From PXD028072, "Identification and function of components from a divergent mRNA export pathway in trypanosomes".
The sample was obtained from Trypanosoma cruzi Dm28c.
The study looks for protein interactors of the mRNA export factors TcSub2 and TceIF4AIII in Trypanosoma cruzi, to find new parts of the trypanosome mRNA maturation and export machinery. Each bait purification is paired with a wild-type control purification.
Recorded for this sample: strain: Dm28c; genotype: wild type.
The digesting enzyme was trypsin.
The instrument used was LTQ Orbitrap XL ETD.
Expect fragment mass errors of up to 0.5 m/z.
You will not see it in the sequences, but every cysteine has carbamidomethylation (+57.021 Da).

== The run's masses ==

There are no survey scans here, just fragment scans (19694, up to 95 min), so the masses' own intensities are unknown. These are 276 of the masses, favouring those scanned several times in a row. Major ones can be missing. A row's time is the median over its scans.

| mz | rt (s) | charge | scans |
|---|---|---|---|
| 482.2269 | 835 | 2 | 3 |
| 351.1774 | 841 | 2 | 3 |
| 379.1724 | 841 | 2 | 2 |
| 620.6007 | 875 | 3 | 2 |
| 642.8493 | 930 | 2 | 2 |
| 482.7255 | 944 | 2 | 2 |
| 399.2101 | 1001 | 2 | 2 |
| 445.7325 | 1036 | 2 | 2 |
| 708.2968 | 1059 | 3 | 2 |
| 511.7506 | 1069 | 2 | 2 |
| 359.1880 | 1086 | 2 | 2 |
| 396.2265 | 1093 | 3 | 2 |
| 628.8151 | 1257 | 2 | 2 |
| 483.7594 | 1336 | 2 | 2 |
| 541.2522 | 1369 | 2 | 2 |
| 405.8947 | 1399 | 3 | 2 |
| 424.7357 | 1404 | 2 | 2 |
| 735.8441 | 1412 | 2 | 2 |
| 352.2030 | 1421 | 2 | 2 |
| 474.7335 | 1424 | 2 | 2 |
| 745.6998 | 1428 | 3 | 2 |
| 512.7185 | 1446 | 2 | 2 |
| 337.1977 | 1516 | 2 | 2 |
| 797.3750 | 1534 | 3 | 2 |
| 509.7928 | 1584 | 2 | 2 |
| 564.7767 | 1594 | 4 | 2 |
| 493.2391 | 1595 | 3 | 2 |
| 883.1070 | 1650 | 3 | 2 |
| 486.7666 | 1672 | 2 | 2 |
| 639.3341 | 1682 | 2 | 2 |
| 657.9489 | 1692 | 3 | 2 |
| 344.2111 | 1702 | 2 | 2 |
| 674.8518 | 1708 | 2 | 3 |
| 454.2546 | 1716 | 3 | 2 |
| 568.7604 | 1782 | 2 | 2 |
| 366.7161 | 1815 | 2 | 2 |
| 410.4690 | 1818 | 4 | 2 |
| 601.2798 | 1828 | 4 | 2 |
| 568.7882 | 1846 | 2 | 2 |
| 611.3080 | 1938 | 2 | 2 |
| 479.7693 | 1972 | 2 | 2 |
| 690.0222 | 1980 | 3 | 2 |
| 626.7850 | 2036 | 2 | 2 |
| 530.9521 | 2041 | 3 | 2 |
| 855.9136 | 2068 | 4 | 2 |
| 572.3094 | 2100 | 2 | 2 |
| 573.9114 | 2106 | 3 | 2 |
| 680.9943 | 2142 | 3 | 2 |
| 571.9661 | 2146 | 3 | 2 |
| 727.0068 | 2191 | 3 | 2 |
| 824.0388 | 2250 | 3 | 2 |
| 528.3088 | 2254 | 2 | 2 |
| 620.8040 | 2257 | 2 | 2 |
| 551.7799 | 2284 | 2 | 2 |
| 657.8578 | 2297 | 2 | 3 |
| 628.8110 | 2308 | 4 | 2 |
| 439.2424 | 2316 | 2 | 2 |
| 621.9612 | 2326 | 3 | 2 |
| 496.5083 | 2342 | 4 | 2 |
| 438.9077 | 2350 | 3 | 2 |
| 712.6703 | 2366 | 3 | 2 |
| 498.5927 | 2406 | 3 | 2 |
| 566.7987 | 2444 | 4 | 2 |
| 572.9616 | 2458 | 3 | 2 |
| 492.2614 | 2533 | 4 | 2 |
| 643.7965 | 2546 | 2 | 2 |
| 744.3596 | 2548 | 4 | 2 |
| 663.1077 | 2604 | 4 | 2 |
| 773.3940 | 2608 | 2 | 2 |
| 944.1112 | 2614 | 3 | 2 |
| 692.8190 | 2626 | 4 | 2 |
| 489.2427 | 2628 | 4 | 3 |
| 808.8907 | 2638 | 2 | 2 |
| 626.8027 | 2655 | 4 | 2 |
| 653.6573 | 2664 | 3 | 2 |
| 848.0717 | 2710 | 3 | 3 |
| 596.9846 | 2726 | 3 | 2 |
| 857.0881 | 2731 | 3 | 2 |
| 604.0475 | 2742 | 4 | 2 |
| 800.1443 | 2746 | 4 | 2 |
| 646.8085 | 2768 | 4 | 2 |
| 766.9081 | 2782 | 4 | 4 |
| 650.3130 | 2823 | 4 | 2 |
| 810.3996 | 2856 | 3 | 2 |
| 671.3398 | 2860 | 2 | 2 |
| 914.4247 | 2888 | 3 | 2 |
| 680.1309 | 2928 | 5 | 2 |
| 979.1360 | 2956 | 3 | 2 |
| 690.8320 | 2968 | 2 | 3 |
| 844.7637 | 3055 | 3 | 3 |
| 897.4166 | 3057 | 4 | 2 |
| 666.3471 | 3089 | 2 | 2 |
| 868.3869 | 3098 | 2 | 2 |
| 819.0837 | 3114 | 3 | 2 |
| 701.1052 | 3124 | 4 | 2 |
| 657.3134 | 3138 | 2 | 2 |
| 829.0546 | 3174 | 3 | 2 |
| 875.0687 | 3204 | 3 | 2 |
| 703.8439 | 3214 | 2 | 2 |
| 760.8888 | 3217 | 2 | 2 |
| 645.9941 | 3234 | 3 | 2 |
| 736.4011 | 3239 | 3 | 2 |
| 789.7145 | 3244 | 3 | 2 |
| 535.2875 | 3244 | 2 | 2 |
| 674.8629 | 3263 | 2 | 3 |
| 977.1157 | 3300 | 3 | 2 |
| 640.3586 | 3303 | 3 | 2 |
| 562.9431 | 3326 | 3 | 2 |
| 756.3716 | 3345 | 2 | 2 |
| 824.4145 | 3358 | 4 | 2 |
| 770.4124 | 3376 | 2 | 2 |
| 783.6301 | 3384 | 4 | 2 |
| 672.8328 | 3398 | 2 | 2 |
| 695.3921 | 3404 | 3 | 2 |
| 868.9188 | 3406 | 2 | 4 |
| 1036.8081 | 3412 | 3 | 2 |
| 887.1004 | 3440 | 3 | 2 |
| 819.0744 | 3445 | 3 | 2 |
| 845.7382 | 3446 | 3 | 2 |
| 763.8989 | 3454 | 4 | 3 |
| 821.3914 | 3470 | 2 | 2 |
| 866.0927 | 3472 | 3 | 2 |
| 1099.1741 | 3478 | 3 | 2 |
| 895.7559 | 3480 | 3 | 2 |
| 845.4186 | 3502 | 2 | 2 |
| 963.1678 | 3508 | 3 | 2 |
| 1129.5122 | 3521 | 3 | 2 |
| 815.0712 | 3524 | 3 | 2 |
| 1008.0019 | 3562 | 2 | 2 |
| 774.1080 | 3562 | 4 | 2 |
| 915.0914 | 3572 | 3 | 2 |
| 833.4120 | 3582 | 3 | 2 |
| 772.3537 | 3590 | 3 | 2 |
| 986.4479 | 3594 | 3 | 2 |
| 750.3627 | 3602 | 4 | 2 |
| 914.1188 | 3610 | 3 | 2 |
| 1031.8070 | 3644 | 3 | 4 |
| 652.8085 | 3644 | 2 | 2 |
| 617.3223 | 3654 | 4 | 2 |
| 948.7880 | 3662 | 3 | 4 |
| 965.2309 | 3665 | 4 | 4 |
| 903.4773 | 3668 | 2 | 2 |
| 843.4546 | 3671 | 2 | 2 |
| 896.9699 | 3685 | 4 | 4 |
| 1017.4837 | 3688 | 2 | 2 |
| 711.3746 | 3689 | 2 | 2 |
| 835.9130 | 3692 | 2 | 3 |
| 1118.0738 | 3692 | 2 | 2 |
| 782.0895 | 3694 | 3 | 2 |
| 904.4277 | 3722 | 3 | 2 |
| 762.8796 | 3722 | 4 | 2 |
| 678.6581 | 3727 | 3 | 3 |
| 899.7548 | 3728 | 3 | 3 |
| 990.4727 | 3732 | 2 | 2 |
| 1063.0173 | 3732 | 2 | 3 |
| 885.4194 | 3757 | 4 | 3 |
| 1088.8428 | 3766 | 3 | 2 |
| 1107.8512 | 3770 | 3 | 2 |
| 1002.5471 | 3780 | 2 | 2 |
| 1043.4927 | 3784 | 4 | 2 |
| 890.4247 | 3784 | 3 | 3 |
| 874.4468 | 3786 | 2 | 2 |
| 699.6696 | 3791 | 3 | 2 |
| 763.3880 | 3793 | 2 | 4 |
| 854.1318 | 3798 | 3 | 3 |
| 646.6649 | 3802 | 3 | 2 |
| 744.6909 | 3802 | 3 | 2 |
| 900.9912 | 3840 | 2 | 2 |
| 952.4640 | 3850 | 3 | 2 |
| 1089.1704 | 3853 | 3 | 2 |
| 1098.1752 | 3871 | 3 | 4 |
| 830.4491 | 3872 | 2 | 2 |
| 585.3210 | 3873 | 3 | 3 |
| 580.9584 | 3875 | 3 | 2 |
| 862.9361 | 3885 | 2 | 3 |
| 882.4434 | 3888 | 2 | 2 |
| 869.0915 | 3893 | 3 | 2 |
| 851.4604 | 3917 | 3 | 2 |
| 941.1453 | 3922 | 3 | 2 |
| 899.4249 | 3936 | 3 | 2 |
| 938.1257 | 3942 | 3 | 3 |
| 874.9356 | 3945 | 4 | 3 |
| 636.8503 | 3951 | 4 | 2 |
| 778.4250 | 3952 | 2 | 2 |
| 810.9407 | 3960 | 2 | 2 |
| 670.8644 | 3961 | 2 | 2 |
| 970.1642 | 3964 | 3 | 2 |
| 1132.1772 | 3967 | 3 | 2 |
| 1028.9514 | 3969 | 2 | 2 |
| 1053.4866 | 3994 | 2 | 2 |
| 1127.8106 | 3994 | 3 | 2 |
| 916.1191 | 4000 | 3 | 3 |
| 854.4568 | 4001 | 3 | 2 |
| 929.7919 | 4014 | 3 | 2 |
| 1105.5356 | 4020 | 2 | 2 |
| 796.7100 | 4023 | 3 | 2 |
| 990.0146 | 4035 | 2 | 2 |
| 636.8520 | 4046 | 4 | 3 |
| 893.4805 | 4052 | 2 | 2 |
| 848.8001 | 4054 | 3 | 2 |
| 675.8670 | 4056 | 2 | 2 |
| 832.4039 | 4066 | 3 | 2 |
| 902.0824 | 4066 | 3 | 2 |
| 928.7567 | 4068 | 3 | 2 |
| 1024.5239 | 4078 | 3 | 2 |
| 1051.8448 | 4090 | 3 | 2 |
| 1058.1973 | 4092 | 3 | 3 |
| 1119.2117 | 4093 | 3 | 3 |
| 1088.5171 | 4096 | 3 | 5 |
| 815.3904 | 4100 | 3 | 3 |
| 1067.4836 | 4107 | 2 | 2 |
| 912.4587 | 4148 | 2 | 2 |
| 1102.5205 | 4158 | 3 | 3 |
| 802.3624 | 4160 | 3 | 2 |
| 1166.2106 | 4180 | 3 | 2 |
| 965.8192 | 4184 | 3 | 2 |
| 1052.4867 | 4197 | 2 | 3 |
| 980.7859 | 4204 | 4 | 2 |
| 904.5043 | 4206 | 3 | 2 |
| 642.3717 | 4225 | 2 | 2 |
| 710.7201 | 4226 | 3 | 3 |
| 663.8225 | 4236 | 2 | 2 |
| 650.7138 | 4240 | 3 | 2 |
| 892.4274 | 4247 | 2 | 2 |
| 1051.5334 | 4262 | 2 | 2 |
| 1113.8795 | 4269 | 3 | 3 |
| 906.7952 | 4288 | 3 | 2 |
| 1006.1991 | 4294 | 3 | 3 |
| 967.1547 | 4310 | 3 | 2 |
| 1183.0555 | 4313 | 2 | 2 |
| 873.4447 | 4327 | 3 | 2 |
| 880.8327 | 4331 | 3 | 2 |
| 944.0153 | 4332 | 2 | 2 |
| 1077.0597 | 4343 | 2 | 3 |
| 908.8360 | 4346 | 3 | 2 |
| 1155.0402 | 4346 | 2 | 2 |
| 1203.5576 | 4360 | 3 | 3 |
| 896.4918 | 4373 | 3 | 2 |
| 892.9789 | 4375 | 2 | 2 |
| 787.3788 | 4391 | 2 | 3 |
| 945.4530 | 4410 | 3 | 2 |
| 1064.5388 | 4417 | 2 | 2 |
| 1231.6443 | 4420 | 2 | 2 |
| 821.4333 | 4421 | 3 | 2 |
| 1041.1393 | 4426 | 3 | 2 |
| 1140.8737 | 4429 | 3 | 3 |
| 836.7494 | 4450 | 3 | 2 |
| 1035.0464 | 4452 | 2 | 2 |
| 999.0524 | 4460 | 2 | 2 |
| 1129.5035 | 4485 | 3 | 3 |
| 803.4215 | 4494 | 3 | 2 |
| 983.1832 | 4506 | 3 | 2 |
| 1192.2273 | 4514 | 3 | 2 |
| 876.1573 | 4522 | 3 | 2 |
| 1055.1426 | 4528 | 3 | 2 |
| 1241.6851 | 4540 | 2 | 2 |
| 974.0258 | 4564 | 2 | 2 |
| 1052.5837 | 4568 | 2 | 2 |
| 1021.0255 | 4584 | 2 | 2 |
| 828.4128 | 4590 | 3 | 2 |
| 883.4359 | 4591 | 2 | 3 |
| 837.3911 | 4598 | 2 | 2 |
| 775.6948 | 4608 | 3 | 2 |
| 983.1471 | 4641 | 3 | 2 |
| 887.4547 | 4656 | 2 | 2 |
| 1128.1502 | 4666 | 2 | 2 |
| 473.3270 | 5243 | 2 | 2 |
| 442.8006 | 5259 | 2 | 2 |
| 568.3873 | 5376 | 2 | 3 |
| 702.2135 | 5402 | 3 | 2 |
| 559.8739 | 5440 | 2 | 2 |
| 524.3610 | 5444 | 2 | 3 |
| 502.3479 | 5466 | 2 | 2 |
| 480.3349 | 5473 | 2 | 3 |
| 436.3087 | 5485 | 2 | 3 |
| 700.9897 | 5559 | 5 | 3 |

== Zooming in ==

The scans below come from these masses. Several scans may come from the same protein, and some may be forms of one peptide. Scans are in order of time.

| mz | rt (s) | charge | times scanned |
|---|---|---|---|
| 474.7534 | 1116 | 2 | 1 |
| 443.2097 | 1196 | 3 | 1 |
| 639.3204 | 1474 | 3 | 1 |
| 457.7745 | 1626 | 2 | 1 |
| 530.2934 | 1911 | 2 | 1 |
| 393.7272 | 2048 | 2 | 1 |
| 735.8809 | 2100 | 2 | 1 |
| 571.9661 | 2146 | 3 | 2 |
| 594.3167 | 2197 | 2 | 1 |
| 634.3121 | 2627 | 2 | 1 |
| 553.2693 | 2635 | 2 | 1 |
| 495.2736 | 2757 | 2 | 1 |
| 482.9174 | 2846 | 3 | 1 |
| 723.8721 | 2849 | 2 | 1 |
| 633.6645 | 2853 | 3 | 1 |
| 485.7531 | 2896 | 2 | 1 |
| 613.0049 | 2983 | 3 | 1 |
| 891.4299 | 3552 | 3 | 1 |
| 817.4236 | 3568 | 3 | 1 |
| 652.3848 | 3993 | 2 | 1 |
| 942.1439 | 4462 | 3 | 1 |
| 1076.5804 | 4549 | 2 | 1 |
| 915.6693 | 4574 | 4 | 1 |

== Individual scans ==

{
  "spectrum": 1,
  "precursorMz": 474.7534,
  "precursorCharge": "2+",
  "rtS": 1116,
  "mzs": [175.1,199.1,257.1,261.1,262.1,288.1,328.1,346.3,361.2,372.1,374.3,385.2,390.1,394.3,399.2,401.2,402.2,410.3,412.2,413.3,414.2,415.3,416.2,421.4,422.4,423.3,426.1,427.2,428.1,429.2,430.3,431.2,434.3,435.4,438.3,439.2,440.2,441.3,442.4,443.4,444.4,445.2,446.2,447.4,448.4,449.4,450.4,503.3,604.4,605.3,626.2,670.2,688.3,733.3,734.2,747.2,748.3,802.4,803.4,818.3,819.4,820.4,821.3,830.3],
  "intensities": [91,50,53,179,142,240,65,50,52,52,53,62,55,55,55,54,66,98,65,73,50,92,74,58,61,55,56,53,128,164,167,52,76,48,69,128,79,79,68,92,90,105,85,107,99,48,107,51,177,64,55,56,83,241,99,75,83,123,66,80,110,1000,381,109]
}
Ranked matches:
1. KSETLEGGK: 0.99
Fragment assignments:
261.1 y3+
390.1 y4+
503.3 y5+
604.4 y6+
733.3 y7+
820.4 y8+
446.2 b4+
688.3 b6+
802.4 b8+
372.1 y4-H2O+
199.1 b2-NH3+
328.1 b3-NH3+
428.1 b4-H2O+
429.2 b4-NH3+
670.2 b6-H2O+
605.3 y6+ 13C
734.2 y7+ 13C
821.3 y8+ 13C

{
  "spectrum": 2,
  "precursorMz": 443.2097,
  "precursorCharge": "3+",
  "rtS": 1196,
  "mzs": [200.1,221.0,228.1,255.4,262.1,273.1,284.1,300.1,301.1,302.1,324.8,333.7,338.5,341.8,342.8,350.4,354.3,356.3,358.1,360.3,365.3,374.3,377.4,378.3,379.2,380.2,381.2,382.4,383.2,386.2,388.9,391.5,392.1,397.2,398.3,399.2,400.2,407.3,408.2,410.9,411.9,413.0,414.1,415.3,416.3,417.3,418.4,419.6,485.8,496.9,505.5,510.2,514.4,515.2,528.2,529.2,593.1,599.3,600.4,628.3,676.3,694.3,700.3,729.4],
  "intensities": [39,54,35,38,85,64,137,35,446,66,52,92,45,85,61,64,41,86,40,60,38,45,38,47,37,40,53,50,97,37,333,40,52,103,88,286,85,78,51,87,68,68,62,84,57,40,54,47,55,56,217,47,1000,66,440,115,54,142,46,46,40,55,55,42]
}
Ranked matches:
1. YHGVGNTAEHSR: 0.99
Fragment assignments:
262.1 y2+
399.2 y3+
528.2 y4+
599.3 y5+
700.3 y6+
514.4 y10++
388.9 y11+++
301.1 b2+
358.1 b3+
628.3 b6+
729.4 b7+
510.2 y4-H2O+
341.8 y6-H2O++
505.5 y10-H2O++
284.1 b2-NH3+
273.1 a2+
356.3 b7-H2O++ or b10+++
400.2 y3+ 13C
529.2 y4+ 13C
600.4 y5+ 13C

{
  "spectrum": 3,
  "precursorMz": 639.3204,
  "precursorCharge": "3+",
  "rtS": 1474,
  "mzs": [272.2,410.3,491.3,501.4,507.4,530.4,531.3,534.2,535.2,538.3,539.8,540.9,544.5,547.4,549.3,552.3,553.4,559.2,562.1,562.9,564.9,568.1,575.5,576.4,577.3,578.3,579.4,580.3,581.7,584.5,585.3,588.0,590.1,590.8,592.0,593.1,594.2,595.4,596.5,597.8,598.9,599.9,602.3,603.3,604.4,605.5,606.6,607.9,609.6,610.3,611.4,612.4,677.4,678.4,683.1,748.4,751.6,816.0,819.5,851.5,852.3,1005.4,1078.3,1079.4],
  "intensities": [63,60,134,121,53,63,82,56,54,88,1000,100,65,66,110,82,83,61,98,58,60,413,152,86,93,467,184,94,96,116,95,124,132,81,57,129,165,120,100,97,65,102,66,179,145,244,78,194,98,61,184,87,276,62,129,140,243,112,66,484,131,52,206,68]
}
Ranked matches:
1. TIAEHNASGTDAAVSSTKR: 0.99
Fragment assignments:
491.3 y4+
578.3 y5+
677.4 y6+
748.4 y7+
819.5 y8+
410.3 y8++
683.1 y14++
751.6 y15++
501.4 y15+++
816.0 y16++
544.5 y16+++
851.5 y17++
568.1 y17+++
552.3 b5+
549.3 b11++
534.2 b5-H2O+
611.4 b13-H2O++
579.4 y5+ 13C
678.4 y6+ 13C

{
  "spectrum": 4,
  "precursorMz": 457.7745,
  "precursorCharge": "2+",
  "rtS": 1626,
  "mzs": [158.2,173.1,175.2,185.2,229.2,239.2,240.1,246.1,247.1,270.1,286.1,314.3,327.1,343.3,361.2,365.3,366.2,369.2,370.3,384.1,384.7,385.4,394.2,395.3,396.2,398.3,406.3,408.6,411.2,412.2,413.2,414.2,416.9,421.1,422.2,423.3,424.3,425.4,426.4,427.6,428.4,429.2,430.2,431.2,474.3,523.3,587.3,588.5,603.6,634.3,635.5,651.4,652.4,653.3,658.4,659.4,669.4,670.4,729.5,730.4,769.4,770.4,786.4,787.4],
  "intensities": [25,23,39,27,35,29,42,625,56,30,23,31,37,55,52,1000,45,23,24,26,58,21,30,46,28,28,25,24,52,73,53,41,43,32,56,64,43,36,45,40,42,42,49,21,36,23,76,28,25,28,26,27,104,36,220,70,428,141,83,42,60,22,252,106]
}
Ranked matches:
1. KQALLDAR: 0.99
Fragment assignments:
175.2 y1+
246.1 y2+
361.2 y3+
474.3 y4+
587.3 y5+
658.4 y6+
786.4 y7+
669.4 b6+
769.4 y7-NH3+
240.1 b2-NH3+
423.3 b4-H2O+
651.4 b6-H2O+
652.4 b6-NH3+
588.5 y5+ 13C
653.3 b6-NH3+ 13C
659.4 y6+ 13C
670.4 b6+ 13C
770.4 y7-NH3+ 13C
787.4 y7+ 13C

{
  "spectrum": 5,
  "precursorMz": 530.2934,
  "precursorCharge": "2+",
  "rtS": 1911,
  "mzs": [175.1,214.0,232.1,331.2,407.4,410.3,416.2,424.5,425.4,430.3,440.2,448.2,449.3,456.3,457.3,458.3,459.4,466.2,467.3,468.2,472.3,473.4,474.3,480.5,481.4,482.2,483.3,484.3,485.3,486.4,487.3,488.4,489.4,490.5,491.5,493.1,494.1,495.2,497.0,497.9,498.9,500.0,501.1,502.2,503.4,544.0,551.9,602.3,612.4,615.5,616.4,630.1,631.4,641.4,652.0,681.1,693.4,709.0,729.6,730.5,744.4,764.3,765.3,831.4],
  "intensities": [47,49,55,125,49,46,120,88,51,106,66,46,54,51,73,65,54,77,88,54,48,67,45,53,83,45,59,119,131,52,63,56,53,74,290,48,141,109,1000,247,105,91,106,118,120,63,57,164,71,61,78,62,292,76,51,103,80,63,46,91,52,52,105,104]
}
Ranked matches:
1. EVTQATVVGR: 0.99
Fragment assignments:
175.1 y1+
232.1 y2+
331.2 y3+
430.3 y4+
602.3 y6+
730.5 y7+
831.4 y8+
416.2 y8++
440.2 b4-H2O+

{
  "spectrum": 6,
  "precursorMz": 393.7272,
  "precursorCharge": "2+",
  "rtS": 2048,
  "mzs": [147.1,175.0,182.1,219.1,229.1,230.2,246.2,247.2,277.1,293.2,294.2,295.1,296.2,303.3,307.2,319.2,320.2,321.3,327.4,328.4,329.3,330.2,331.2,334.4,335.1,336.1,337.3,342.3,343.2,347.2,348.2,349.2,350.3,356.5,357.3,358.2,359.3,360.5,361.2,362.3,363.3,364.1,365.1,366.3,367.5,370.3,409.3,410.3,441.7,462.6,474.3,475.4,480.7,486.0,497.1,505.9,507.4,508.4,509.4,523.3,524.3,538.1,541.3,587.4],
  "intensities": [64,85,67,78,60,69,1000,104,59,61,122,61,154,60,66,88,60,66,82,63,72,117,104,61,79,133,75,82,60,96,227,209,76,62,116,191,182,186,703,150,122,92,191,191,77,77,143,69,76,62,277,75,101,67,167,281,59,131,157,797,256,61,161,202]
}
Against scan 4, this peptide measures about 128.09 Da lighter. The peaks in common include that scan's y1+, y2+, y3+, y4+ and y5+. Shifted by that mass: scan 4's b6+ to 541.3 (b5+ here).
Ranked matches:
1. QALLDAR: 0.98
Fragment assignments:
175.0 y1+
246.2 y2+
361.2 y3+
474.3 y4+
587.4 y5+
294.2 y5++
541.3 b5+
182.1 b2-H2O+
296.2 b3-NH3+
409.3 b4-NH3+
523.3 b5-H2O+
362.3 y3+ 13C
475.4 y4+ 13C

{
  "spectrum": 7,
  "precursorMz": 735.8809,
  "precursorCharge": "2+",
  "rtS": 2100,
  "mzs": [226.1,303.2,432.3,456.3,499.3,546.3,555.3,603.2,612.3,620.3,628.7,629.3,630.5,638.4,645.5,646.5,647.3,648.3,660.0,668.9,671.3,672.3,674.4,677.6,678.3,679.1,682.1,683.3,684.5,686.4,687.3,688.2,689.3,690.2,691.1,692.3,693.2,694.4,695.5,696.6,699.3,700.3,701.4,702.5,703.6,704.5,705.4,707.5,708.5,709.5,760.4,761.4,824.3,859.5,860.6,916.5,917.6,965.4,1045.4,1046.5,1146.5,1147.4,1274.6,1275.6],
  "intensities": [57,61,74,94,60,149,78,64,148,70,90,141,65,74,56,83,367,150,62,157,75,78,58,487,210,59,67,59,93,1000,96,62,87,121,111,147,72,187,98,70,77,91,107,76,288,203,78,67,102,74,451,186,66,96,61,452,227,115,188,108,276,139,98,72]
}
Ranked matches:
1. VPQTEGVITNEQR: 0.99
Fragment assignments:
303.2 y2+
432.3 y3+
546.3 y4+
647.3 y5+
760.4 y6+
859.5 y7+
916.5 y8+
1045.4 y9+
1146.5 y10+
1274.6 y11+
686.4 y12++
555.3 b5+
612.3 b6+
824.3 b8+
677.6 y12-H2O++
648.3 y5+ 13C
761.4 y6+ 13C
860.6 y7+ 13C
917.6 y8+ 13C
1046.5 y9+ 13C
1147.4 y10+ 13C
1275.6 y11+ 13C

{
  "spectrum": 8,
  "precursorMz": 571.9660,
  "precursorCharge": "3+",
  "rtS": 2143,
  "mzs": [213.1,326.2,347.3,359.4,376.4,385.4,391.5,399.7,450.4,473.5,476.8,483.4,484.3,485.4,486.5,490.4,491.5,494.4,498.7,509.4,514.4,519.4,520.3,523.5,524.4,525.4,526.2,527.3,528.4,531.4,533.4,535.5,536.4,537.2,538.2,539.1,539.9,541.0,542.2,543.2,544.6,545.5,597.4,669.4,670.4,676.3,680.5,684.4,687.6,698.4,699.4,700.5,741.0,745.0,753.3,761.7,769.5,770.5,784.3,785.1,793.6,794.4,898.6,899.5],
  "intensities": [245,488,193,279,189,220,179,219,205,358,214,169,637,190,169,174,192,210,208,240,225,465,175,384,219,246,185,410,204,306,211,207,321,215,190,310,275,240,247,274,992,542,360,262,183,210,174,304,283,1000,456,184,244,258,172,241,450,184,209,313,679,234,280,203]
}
Ranked matches:
1. KPDNITM(+15.99)EATIHLSK: 0.99
Fragment assignments:
347.3 y3+
484.3 y4+
597.4 y5+
698.4 y6+
769.5 y7+
385.4 y7++
898.6 y8+
523.5 y9++
687.6 y12++
745.0 y13++
793.6 y14++
669.4 b6+
473.5 b8++
684.4 b12++
741.0 b13++
485.4 y4+ 13C
699.4 y6+ 13C
770.5 y7+ 13C
899.5 y8+ 13C

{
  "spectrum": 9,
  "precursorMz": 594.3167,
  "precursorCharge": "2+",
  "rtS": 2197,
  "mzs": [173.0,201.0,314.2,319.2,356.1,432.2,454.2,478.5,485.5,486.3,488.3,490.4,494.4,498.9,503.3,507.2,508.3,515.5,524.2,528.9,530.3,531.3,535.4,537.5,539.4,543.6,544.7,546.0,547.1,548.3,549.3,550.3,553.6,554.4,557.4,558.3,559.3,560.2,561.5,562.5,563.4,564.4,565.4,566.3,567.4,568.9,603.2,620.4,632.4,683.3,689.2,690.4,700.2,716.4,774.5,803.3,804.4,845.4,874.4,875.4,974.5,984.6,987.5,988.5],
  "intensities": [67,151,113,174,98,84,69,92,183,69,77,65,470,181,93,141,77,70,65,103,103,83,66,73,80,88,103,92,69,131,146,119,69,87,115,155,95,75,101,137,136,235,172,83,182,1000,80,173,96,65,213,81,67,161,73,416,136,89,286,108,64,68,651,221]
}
Ranked matches:
1. TVLANGEAIDGK: 0.99
Fragment assignments:
319.2 y3+
432.2 y4+
503.3 y5+
632.4 y6+
689.2 y7+
803.3 y8+
874.4 y9+
987.5 y10+
494.4 y10++
201.0 b2+
314.2 b3+
984.6 b10+
173.0 a2+
690.4 y7+ 13C
804.4 y8+ 13C
875.4 y9+ 13C
988.5 y10+ 13C

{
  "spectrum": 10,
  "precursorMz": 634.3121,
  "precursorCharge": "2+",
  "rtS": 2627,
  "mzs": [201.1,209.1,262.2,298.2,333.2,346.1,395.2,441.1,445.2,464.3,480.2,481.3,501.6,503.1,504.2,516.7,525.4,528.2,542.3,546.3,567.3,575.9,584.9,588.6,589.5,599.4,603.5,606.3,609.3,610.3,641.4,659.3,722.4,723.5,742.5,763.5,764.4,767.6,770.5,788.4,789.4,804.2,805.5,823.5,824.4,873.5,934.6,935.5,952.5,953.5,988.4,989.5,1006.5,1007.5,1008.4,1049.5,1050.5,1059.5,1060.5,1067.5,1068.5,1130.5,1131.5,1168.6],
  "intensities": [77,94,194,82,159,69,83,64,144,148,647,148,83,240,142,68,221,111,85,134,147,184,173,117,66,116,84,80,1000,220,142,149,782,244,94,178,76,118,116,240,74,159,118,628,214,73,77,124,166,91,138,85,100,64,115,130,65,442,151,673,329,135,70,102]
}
Ranked matches:
1. VTDETLEFASR: 0.99
Fragment assignments:
262.2 y2+
333.2 y3+
480.2 y4+
609.3 y5+
722.4 y6+
823.5 y7+
952.5 y8+
1067.5 y9+
1168.6 y10+
584.9 y10++
201.1 b2+
445.2 b4+
546.3 b5+
659.3 b6+
788.4 b7+
935.5 b8+
1006.5 b9+
805.5 y7-H2O+
934.6 y8-H2O+
1049.5 y9-H2O+
298.2 b3-H2O+
528.2 b5-H2O+
641.4 b6-H2O+
988.4 b9-H2O+
481.3 y4+ 13C
610.3 y5+ 13C
723.5 y6+ 13C
789.4 b7+ 13C
824.4 y7+ 13C
953.5 y8+ 13C
989.5 b9-H2O+ 13C
1007.5 b9+ 13C
1068.5 y9+ 13C

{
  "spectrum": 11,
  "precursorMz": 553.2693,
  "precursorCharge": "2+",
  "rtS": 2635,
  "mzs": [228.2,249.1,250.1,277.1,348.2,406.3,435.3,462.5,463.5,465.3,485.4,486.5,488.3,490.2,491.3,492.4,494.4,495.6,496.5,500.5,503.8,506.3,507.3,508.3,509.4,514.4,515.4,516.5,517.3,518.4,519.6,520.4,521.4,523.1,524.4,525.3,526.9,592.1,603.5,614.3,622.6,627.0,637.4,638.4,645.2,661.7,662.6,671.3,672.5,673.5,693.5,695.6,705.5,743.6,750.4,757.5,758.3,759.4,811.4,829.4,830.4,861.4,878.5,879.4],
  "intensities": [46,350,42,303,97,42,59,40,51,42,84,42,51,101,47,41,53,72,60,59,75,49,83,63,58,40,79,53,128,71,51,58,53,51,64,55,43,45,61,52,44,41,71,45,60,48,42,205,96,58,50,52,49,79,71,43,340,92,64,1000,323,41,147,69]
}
Ranked matches:
1. YLASGEYFR: 0.99
Fragment assignments:
485.4 y3+
614.3 y4+
671.3 y5+
758.3 y6+
829.4 y7+
277.1 b2+
348.2 b3+
435.3 b4+
811.4 y7-H2O+
249.1 a2+
672.5 y5+ 13C
759.4 y6+ 13C
830.4 y7+ 13C

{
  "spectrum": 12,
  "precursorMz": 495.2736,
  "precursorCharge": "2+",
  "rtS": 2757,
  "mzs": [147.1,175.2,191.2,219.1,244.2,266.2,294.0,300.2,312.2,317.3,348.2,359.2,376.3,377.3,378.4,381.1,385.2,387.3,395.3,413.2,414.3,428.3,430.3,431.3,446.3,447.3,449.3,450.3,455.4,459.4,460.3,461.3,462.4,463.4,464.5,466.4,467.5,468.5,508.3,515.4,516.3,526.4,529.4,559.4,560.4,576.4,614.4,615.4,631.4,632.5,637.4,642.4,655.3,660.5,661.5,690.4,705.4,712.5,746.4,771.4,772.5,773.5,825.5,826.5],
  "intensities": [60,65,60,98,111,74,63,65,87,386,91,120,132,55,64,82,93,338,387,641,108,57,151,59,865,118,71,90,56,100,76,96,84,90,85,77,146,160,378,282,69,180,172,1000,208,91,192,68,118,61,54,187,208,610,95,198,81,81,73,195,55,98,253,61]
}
Ranked matches: unassigned

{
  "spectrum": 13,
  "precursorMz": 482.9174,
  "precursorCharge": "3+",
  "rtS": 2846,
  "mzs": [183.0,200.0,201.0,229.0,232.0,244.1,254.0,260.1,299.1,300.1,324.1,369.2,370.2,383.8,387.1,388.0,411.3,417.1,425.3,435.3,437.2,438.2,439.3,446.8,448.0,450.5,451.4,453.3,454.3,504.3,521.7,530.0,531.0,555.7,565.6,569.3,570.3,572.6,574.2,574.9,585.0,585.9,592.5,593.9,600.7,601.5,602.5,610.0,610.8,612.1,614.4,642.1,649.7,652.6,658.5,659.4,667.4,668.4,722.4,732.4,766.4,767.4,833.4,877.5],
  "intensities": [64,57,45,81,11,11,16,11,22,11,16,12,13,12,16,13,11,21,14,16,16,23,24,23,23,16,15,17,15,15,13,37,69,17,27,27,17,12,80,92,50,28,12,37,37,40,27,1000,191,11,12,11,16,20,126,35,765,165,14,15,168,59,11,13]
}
Ranked matches:
1. IDASLNTYVWHK: 0.99
Fragment assignments:
569.3 y4+
531.0 y8++
574.2 y9++
610.0 y10++
667.4 y11++
229.0 b2+
658.5 y11-H2O++

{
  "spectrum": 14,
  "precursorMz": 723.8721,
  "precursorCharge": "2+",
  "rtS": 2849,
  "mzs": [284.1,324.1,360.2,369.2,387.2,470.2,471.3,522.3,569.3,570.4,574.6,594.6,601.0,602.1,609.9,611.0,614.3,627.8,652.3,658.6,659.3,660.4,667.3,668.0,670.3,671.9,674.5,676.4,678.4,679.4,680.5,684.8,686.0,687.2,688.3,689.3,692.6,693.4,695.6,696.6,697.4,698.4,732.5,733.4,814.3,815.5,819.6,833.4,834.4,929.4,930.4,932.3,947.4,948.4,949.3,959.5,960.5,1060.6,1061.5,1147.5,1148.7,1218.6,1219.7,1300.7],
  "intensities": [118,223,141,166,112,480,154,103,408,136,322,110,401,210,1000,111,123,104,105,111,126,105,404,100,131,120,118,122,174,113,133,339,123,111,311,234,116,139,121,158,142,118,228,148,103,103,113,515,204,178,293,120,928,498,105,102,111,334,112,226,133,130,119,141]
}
The same neutral mass as scan 13, at another charge and at about the same time. Shared peaks include scan 13's y4+, y9++, y10++ and y11++.
Ranked matches:
1. IDASLNTYVWHK: 0.99
Fragment assignments:
284.1 y2+
470.2 y3+
569.3 y4+
732.5 y5+
833.4 y6+
947.4 y7+
1060.6 y8+
1147.5 y9+
574.6 y9++
1218.6 y10+
609.9 y10++
667.3 y11++
387.2 b4+
614.3 b6+
1300.7 b11+
929.4 y7-H2O+
930.4 y7-NH3+
601.0 y10-H2O++
369.2 b4-H2O+
959.5 b9-H2O+
960.5 b9-NH3+
471.3 y3+ 13C
570.4 y4+ 13C
834.4 y6+ 13C
948.4 y7+ 13C
1061.5 y8+ 13C
1148.7 y9+ 13C
1219.7 y10+ 13C

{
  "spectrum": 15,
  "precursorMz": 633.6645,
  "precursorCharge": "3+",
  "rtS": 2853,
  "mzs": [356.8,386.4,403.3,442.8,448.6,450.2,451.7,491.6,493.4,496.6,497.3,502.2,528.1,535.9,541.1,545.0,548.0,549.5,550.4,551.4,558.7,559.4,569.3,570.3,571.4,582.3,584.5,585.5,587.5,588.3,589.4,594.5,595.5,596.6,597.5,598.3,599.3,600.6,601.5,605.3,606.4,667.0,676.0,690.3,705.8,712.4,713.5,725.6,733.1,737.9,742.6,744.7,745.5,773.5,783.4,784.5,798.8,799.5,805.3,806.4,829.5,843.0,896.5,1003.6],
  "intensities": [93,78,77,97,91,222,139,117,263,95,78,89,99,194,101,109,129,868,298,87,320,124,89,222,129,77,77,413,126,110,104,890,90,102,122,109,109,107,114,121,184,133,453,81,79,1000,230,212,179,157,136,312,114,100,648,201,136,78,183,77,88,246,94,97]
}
Ranked matches:
1. TPVAHIADPTLAYVM(+15.99)QR: 0.99
Fragment assignments:
450.2 y3+
549.5 y4+
712.4 y5+
356.8 y5++
783.4 y6+
896.5 y7+
548.0 y9++
605.3 y10++
403.3 b8++
451.7 b9++
1003.6 b10+
502.2 b10++
558.7 b11++
594.5 b12++
676.0 b13++
725.6 b14++
585.5 b12-H2O++
550.4 y4+ 13C
713.5 y5+ 13C
784.5 y6+ 13C

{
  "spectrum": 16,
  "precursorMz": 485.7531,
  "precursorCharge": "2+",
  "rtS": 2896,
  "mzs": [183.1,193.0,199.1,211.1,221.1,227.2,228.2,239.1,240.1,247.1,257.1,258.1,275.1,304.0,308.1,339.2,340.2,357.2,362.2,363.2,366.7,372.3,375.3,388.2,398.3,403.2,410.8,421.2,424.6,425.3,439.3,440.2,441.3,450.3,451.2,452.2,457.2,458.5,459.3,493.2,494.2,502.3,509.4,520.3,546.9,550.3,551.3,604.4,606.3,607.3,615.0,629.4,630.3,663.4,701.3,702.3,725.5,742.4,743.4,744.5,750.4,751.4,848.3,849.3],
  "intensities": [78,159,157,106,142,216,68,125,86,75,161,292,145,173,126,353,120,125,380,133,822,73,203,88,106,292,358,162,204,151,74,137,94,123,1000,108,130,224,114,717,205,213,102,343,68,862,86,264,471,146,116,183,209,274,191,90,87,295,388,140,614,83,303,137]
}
Ranked matches:
1. GYSLVFER: 0.99
Fragment assignments:
451.2 y3+
550.3 y4+
663.4 y5+
750.4 y6+
457.2 y7++
221.1 b2+
308.1 b3+
421.2 b4+
520.3 b5+
403.2 b4-H2O+
502.3 b5-H2O+
193.0 a2+
452.2 y3+ 13C
551.3 y4+ 13C
751.4 y6+ 13C

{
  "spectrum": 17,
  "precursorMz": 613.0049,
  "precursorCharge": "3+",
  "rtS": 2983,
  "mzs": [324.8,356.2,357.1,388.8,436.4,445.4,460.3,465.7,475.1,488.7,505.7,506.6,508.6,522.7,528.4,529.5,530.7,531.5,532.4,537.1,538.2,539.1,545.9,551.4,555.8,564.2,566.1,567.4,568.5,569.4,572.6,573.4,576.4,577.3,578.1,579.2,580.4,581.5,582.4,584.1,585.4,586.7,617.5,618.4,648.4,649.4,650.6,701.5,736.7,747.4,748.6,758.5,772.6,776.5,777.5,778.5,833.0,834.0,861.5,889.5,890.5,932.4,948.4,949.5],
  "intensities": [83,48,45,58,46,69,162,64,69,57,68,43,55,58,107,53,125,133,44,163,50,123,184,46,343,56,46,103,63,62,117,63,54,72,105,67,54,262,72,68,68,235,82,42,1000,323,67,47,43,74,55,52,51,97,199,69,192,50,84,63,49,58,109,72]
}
Ranked matches:
1. KHFYTVISNVPVASFK: 0.99
Fragment assignments:
551.4 y5+
648.4 y6+
324.8 y6++
747.4 y7+
861.5 y8+
948.4 y9+
531.5 y10++
576.4 b4+
776.5 b6+
889.5 b7+
545.9 b9++
772.6 b14++
777.5 y14-H2O++
649.4 y6+ 13C
949.5 y9+ 13C

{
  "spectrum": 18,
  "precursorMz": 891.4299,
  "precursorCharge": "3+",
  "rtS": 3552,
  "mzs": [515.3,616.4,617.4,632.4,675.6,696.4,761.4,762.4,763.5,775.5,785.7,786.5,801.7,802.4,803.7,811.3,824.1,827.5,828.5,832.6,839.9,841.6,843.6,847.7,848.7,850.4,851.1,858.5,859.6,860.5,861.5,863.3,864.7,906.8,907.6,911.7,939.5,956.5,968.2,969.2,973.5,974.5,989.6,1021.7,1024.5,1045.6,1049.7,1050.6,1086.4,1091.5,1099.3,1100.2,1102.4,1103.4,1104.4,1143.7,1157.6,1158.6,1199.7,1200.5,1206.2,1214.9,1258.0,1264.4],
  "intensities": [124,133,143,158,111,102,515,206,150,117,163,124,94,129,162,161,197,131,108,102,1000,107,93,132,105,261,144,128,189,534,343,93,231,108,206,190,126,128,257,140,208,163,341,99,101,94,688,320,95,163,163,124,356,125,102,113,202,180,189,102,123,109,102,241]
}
Ranked matches:
1. LGDALDQNEKEEEVELVEDELGAK: 0.90
Fragment assignments:
632.4 y6+
761.4 y7+
860.5 y8+
973.5 y9+
827.5 b8+
1199.7 b21++
1102.4 y19++ or y10+
762.4 y7+ 13C
861.5 y8+ 13C
974.5 y9+ 13C

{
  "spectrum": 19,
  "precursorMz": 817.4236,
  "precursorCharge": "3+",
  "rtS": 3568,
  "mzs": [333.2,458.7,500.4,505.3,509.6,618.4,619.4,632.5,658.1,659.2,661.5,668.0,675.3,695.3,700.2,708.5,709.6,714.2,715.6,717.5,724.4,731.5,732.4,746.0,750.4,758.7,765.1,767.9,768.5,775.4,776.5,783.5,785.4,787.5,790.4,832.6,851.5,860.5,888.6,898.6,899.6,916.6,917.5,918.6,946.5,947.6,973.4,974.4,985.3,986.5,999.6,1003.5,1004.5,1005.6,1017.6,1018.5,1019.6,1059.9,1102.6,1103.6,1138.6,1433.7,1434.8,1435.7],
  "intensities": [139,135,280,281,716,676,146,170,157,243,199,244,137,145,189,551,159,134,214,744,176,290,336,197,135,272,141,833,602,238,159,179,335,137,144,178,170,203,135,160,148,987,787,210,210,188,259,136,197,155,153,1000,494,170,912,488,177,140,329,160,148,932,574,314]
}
Ranked matches:
1. (+26.02)-EVSTNTAM(+15.99)IQTSKTEITELRR: 0.80
2. other: 0.20
Fragment assignments:
787.5 y6+
916.6 y7+
458.7 y7++
1017.6 y8+
509.6 y8++
731.5 y12++
1433.7 b13+
717.5 b13++
767.9 b14++
832.6 b15++
1138.6 b20++
999.6 y8-H2O+
708.5 b13-H2O++
1018.5 y8+ 13C
1434.8 b13+ 13C

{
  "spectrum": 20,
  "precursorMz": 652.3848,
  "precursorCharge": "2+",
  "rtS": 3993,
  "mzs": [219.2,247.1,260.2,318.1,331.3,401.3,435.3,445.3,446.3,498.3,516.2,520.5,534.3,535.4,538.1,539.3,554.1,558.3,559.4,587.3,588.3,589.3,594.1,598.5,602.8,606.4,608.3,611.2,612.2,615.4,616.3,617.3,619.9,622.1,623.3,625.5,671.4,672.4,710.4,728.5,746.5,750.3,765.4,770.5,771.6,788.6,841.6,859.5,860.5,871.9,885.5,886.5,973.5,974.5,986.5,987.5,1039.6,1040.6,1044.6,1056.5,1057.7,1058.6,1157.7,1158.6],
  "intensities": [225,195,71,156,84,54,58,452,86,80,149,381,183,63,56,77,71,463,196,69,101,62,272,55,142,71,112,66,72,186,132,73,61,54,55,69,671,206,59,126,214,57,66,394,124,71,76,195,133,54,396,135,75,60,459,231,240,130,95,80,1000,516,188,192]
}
Ranked matches:
1. VFATDVLLNAIK: 0.99
Fragment assignments:
260.2 y2+
331.3 y3+
445.3 y4+
558.3 y5+
671.4 y6+
770.5 y7+
885.5 y8+
986.5 y9+
1057.7 y10+
602.8 y11++
247.1 b2+
318.1 b3+
534.3 b5+
746.5 b7+
859.5 b8+
973.5 b9+
1044.6 b10+
1157.7 b11+
1039.6 y10-H2O+
520.5 y10-H2O++
401.3 b4-H2O+
516.2 b5-H2O+
615.4 b6-H2O+
728.5 b7-H2O+
841.6 b8-H2O+
219.2 a2+
446.3 y4+ 13C
535.4 b5+ 13C
559.4 y5+ 13C
672.4 y6+ 13C
771.6 y7+ 13C
860.5 b8+ 13C
886.5 y8+ 13C
974.5 b9+ 13C
987.5 y9+ 13C
1058.6 y10+ 13C

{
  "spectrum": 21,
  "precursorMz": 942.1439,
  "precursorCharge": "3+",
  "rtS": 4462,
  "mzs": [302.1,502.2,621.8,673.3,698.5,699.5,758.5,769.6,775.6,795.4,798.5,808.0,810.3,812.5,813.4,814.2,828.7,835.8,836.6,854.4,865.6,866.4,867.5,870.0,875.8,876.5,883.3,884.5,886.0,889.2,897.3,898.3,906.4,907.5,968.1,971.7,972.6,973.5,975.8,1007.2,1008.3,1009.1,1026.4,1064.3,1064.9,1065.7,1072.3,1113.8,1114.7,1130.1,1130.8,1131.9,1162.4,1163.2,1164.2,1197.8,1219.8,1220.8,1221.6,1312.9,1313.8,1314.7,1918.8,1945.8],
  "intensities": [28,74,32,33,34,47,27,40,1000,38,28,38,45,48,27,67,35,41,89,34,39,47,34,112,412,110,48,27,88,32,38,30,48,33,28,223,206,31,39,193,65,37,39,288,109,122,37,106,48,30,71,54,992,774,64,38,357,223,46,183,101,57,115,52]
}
Ranked matches:
1. SIWDPVNAGDVAAVGEITALTALEHM(+15.99)K: 0.90
Fragment assignments:
673.3 y5+
835.8 y16++
971.7 y19++
1007.2 y20++
1064.3 y21++
1113.8 y22++
1162.4 y23++
775.6 y23+++
1219.8 y24++
1312.9 y25++
875.8 y25+++
502.2 b4+
812.5 b7+
883.3 b8+
1197.8 b24++
876.5 y17-H2O++
795.4 b7-NH3+
866.4 b8-NH3+
813.4 b7+ 13C
884.5 b8+ 13C

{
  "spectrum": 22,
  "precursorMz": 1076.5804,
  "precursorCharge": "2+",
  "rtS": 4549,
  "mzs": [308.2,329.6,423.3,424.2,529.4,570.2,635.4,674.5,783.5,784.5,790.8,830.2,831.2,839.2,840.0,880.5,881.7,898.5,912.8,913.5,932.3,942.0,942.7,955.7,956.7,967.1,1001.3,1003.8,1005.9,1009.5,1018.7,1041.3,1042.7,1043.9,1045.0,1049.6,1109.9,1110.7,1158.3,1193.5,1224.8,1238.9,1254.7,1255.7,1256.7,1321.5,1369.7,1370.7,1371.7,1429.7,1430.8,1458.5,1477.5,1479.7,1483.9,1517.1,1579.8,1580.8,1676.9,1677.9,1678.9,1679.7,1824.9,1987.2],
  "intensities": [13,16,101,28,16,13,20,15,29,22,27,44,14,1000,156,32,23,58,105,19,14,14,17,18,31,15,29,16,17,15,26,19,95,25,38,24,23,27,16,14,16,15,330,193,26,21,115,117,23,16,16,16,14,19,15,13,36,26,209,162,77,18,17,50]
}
Ranked matches:
1. QSIFPPIDPDSPLALALETK: 0.90
Fragment assignments:
1042.7 y10+
1254.7 y12+
1369.7 y13+
1579.8 y15+
1676.9 y16+
839.2 y16++
912.8 y17++
783.5 b7+
898.5 b8+
1110.7 b10+
830.2 y16-H2O++
880.5 b8-H2O+
881.7 b8-H2O+ 13C
1255.7 y12+ 13C
1370.7 y13+ 13C
1580.8 y15+ 13C
1677.9 y16+ 13C

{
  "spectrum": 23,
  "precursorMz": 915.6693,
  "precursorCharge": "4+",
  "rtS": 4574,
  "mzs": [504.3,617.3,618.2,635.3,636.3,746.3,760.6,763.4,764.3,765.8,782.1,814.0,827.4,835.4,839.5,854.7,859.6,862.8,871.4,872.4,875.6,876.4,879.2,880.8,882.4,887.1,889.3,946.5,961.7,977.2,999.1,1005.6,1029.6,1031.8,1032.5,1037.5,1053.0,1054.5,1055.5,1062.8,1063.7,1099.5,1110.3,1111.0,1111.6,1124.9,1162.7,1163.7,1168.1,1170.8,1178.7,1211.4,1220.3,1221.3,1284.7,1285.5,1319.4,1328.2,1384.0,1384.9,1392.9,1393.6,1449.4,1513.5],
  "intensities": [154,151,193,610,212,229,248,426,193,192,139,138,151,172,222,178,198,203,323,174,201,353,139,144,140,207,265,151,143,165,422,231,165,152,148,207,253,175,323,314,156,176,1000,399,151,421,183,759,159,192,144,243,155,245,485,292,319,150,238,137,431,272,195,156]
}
Ranked matches: no reliable match

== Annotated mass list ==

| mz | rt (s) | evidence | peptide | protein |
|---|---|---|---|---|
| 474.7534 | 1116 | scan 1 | KSETLEGGK | 60S ribosomal subunit protein L31 (V5C333) |
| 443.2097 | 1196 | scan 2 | YHGVGNTAEHSR | 60S ribosomal subunit protein L31 (V5C333) |
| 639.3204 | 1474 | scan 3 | TIAEHNASGTDAAVSSTKR | Uncharacterized protein (V5DB75) |
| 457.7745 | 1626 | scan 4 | KQALLDAR | 60S ribosomal subunit protein L31 (V5C333) |
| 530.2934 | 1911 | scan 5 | EVTQATVVGR | Replication protein A C-terminal domain-containing protein (A0A7J6Y263) |
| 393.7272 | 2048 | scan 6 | QALLDAR | 60S ribosomal subunit protein L31 (V5C333) |
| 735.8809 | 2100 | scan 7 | VPQTEGVITNEQR | Beta propeller protein (V5D2J8) |
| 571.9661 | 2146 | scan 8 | KPDNITM(+15.99)EATIHLSK | 60S ribosomal subunit protein L31 (V5C333) |
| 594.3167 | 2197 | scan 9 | TVLANGEAIDGK | Ubiquinone biosynthesis protein COQ4 homolog, mitochondrial (V5BI62) |
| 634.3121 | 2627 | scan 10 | VTDETLEFASR | Ubiquinone biosynthesis protein COQ4 homolog, mitochondrial (V5BI62) (or a close relative) |
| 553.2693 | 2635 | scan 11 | YLASGEYFR | Uncharacterized protein (V5DB75) |
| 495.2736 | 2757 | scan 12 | not assigned | - |
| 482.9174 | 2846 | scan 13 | IDASLNTYVWHK | 60S ribosomal subunit protein L31 (V5C333) |
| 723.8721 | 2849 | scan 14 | IDASLNTYVWHK | 60S ribosomal subunit protein L31 (V5C333) |
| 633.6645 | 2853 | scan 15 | TPVAHIADPTLAYVM(+15.99)QR | Ubiquinone biosynthesis protein COQ4 homolog, mitochondrial (V5BI62) |
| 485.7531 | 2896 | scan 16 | GYSLVFER | Guide RNA-binding protein of 21 kDa (A0A2V2VIE6) |
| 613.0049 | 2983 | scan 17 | KHFYTVISNVPVASFK | 60S ribosomal subunit protein L31 (V5C333) |
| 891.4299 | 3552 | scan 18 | LGDALDQNEKEEEVELVEDELGAK | Beta propeller protein (V5D2J8) |
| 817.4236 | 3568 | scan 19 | (+26.02)-EVSTNTAM(+15.99)IQTSKTEITELRR (uncertain) | - |
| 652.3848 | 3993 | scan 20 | VFATDVLLNAIK | Replication protein A C-terminal domain-containing protein (A0A7J6Y263) |
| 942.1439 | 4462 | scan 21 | SIWDPVNAGDVAAVGEITALTALEHM(+15.99)K | Ubiquinone biosynthesis protein COQ4 homolog, mitochondrial (V5BI62) |
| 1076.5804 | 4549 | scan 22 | QSIFPPIDPDSPLALALETK | Uncharacterized protein (V5DB75) |
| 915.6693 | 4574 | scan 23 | not assigned | - |

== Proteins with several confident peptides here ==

- Scans 1, 2, 4, 6, 8, 13, 14 and 17: 7 peptides of 60S ribosomal subunit protein L31 (TCDM_14322, V5C333). These scans cover residues 16-23, 53-64, 80-94, 127-138, 154-162 and 164-179 of its 188 residues.
- Scans 3, 11 and 22: 3 peptides of Uncharacterized protein (TCDM_14242, V5DB75). These scans cover residues 41-59, 81-89 and 119-138 of its 143 residues.
- Scans 5 and 20: 2 peptides of Replication protein A C-terminal domain-containing protein (ECC02_006178, A0A7J6Y263). These scans cover residues 122-131 and 262-273 of its 324 residues.
- Scans 7 and 18: 2 peptides of Beta propeller protein (TCDM_10706, V5D2J8). These scans cover residues 65-77 and 317-340 of its 482 residues.
- Scans 9, 10, 15 and 21: 4 peptides of Ubiquinone biosynthesis protein COQ4 homolog, mitochondrial (TCDM_14232, V5BI62). These scans cover residues 29-55, 74-84, 109-125 and 241-252 of its 252 residues. 1 of the peptides could also come from a close relative.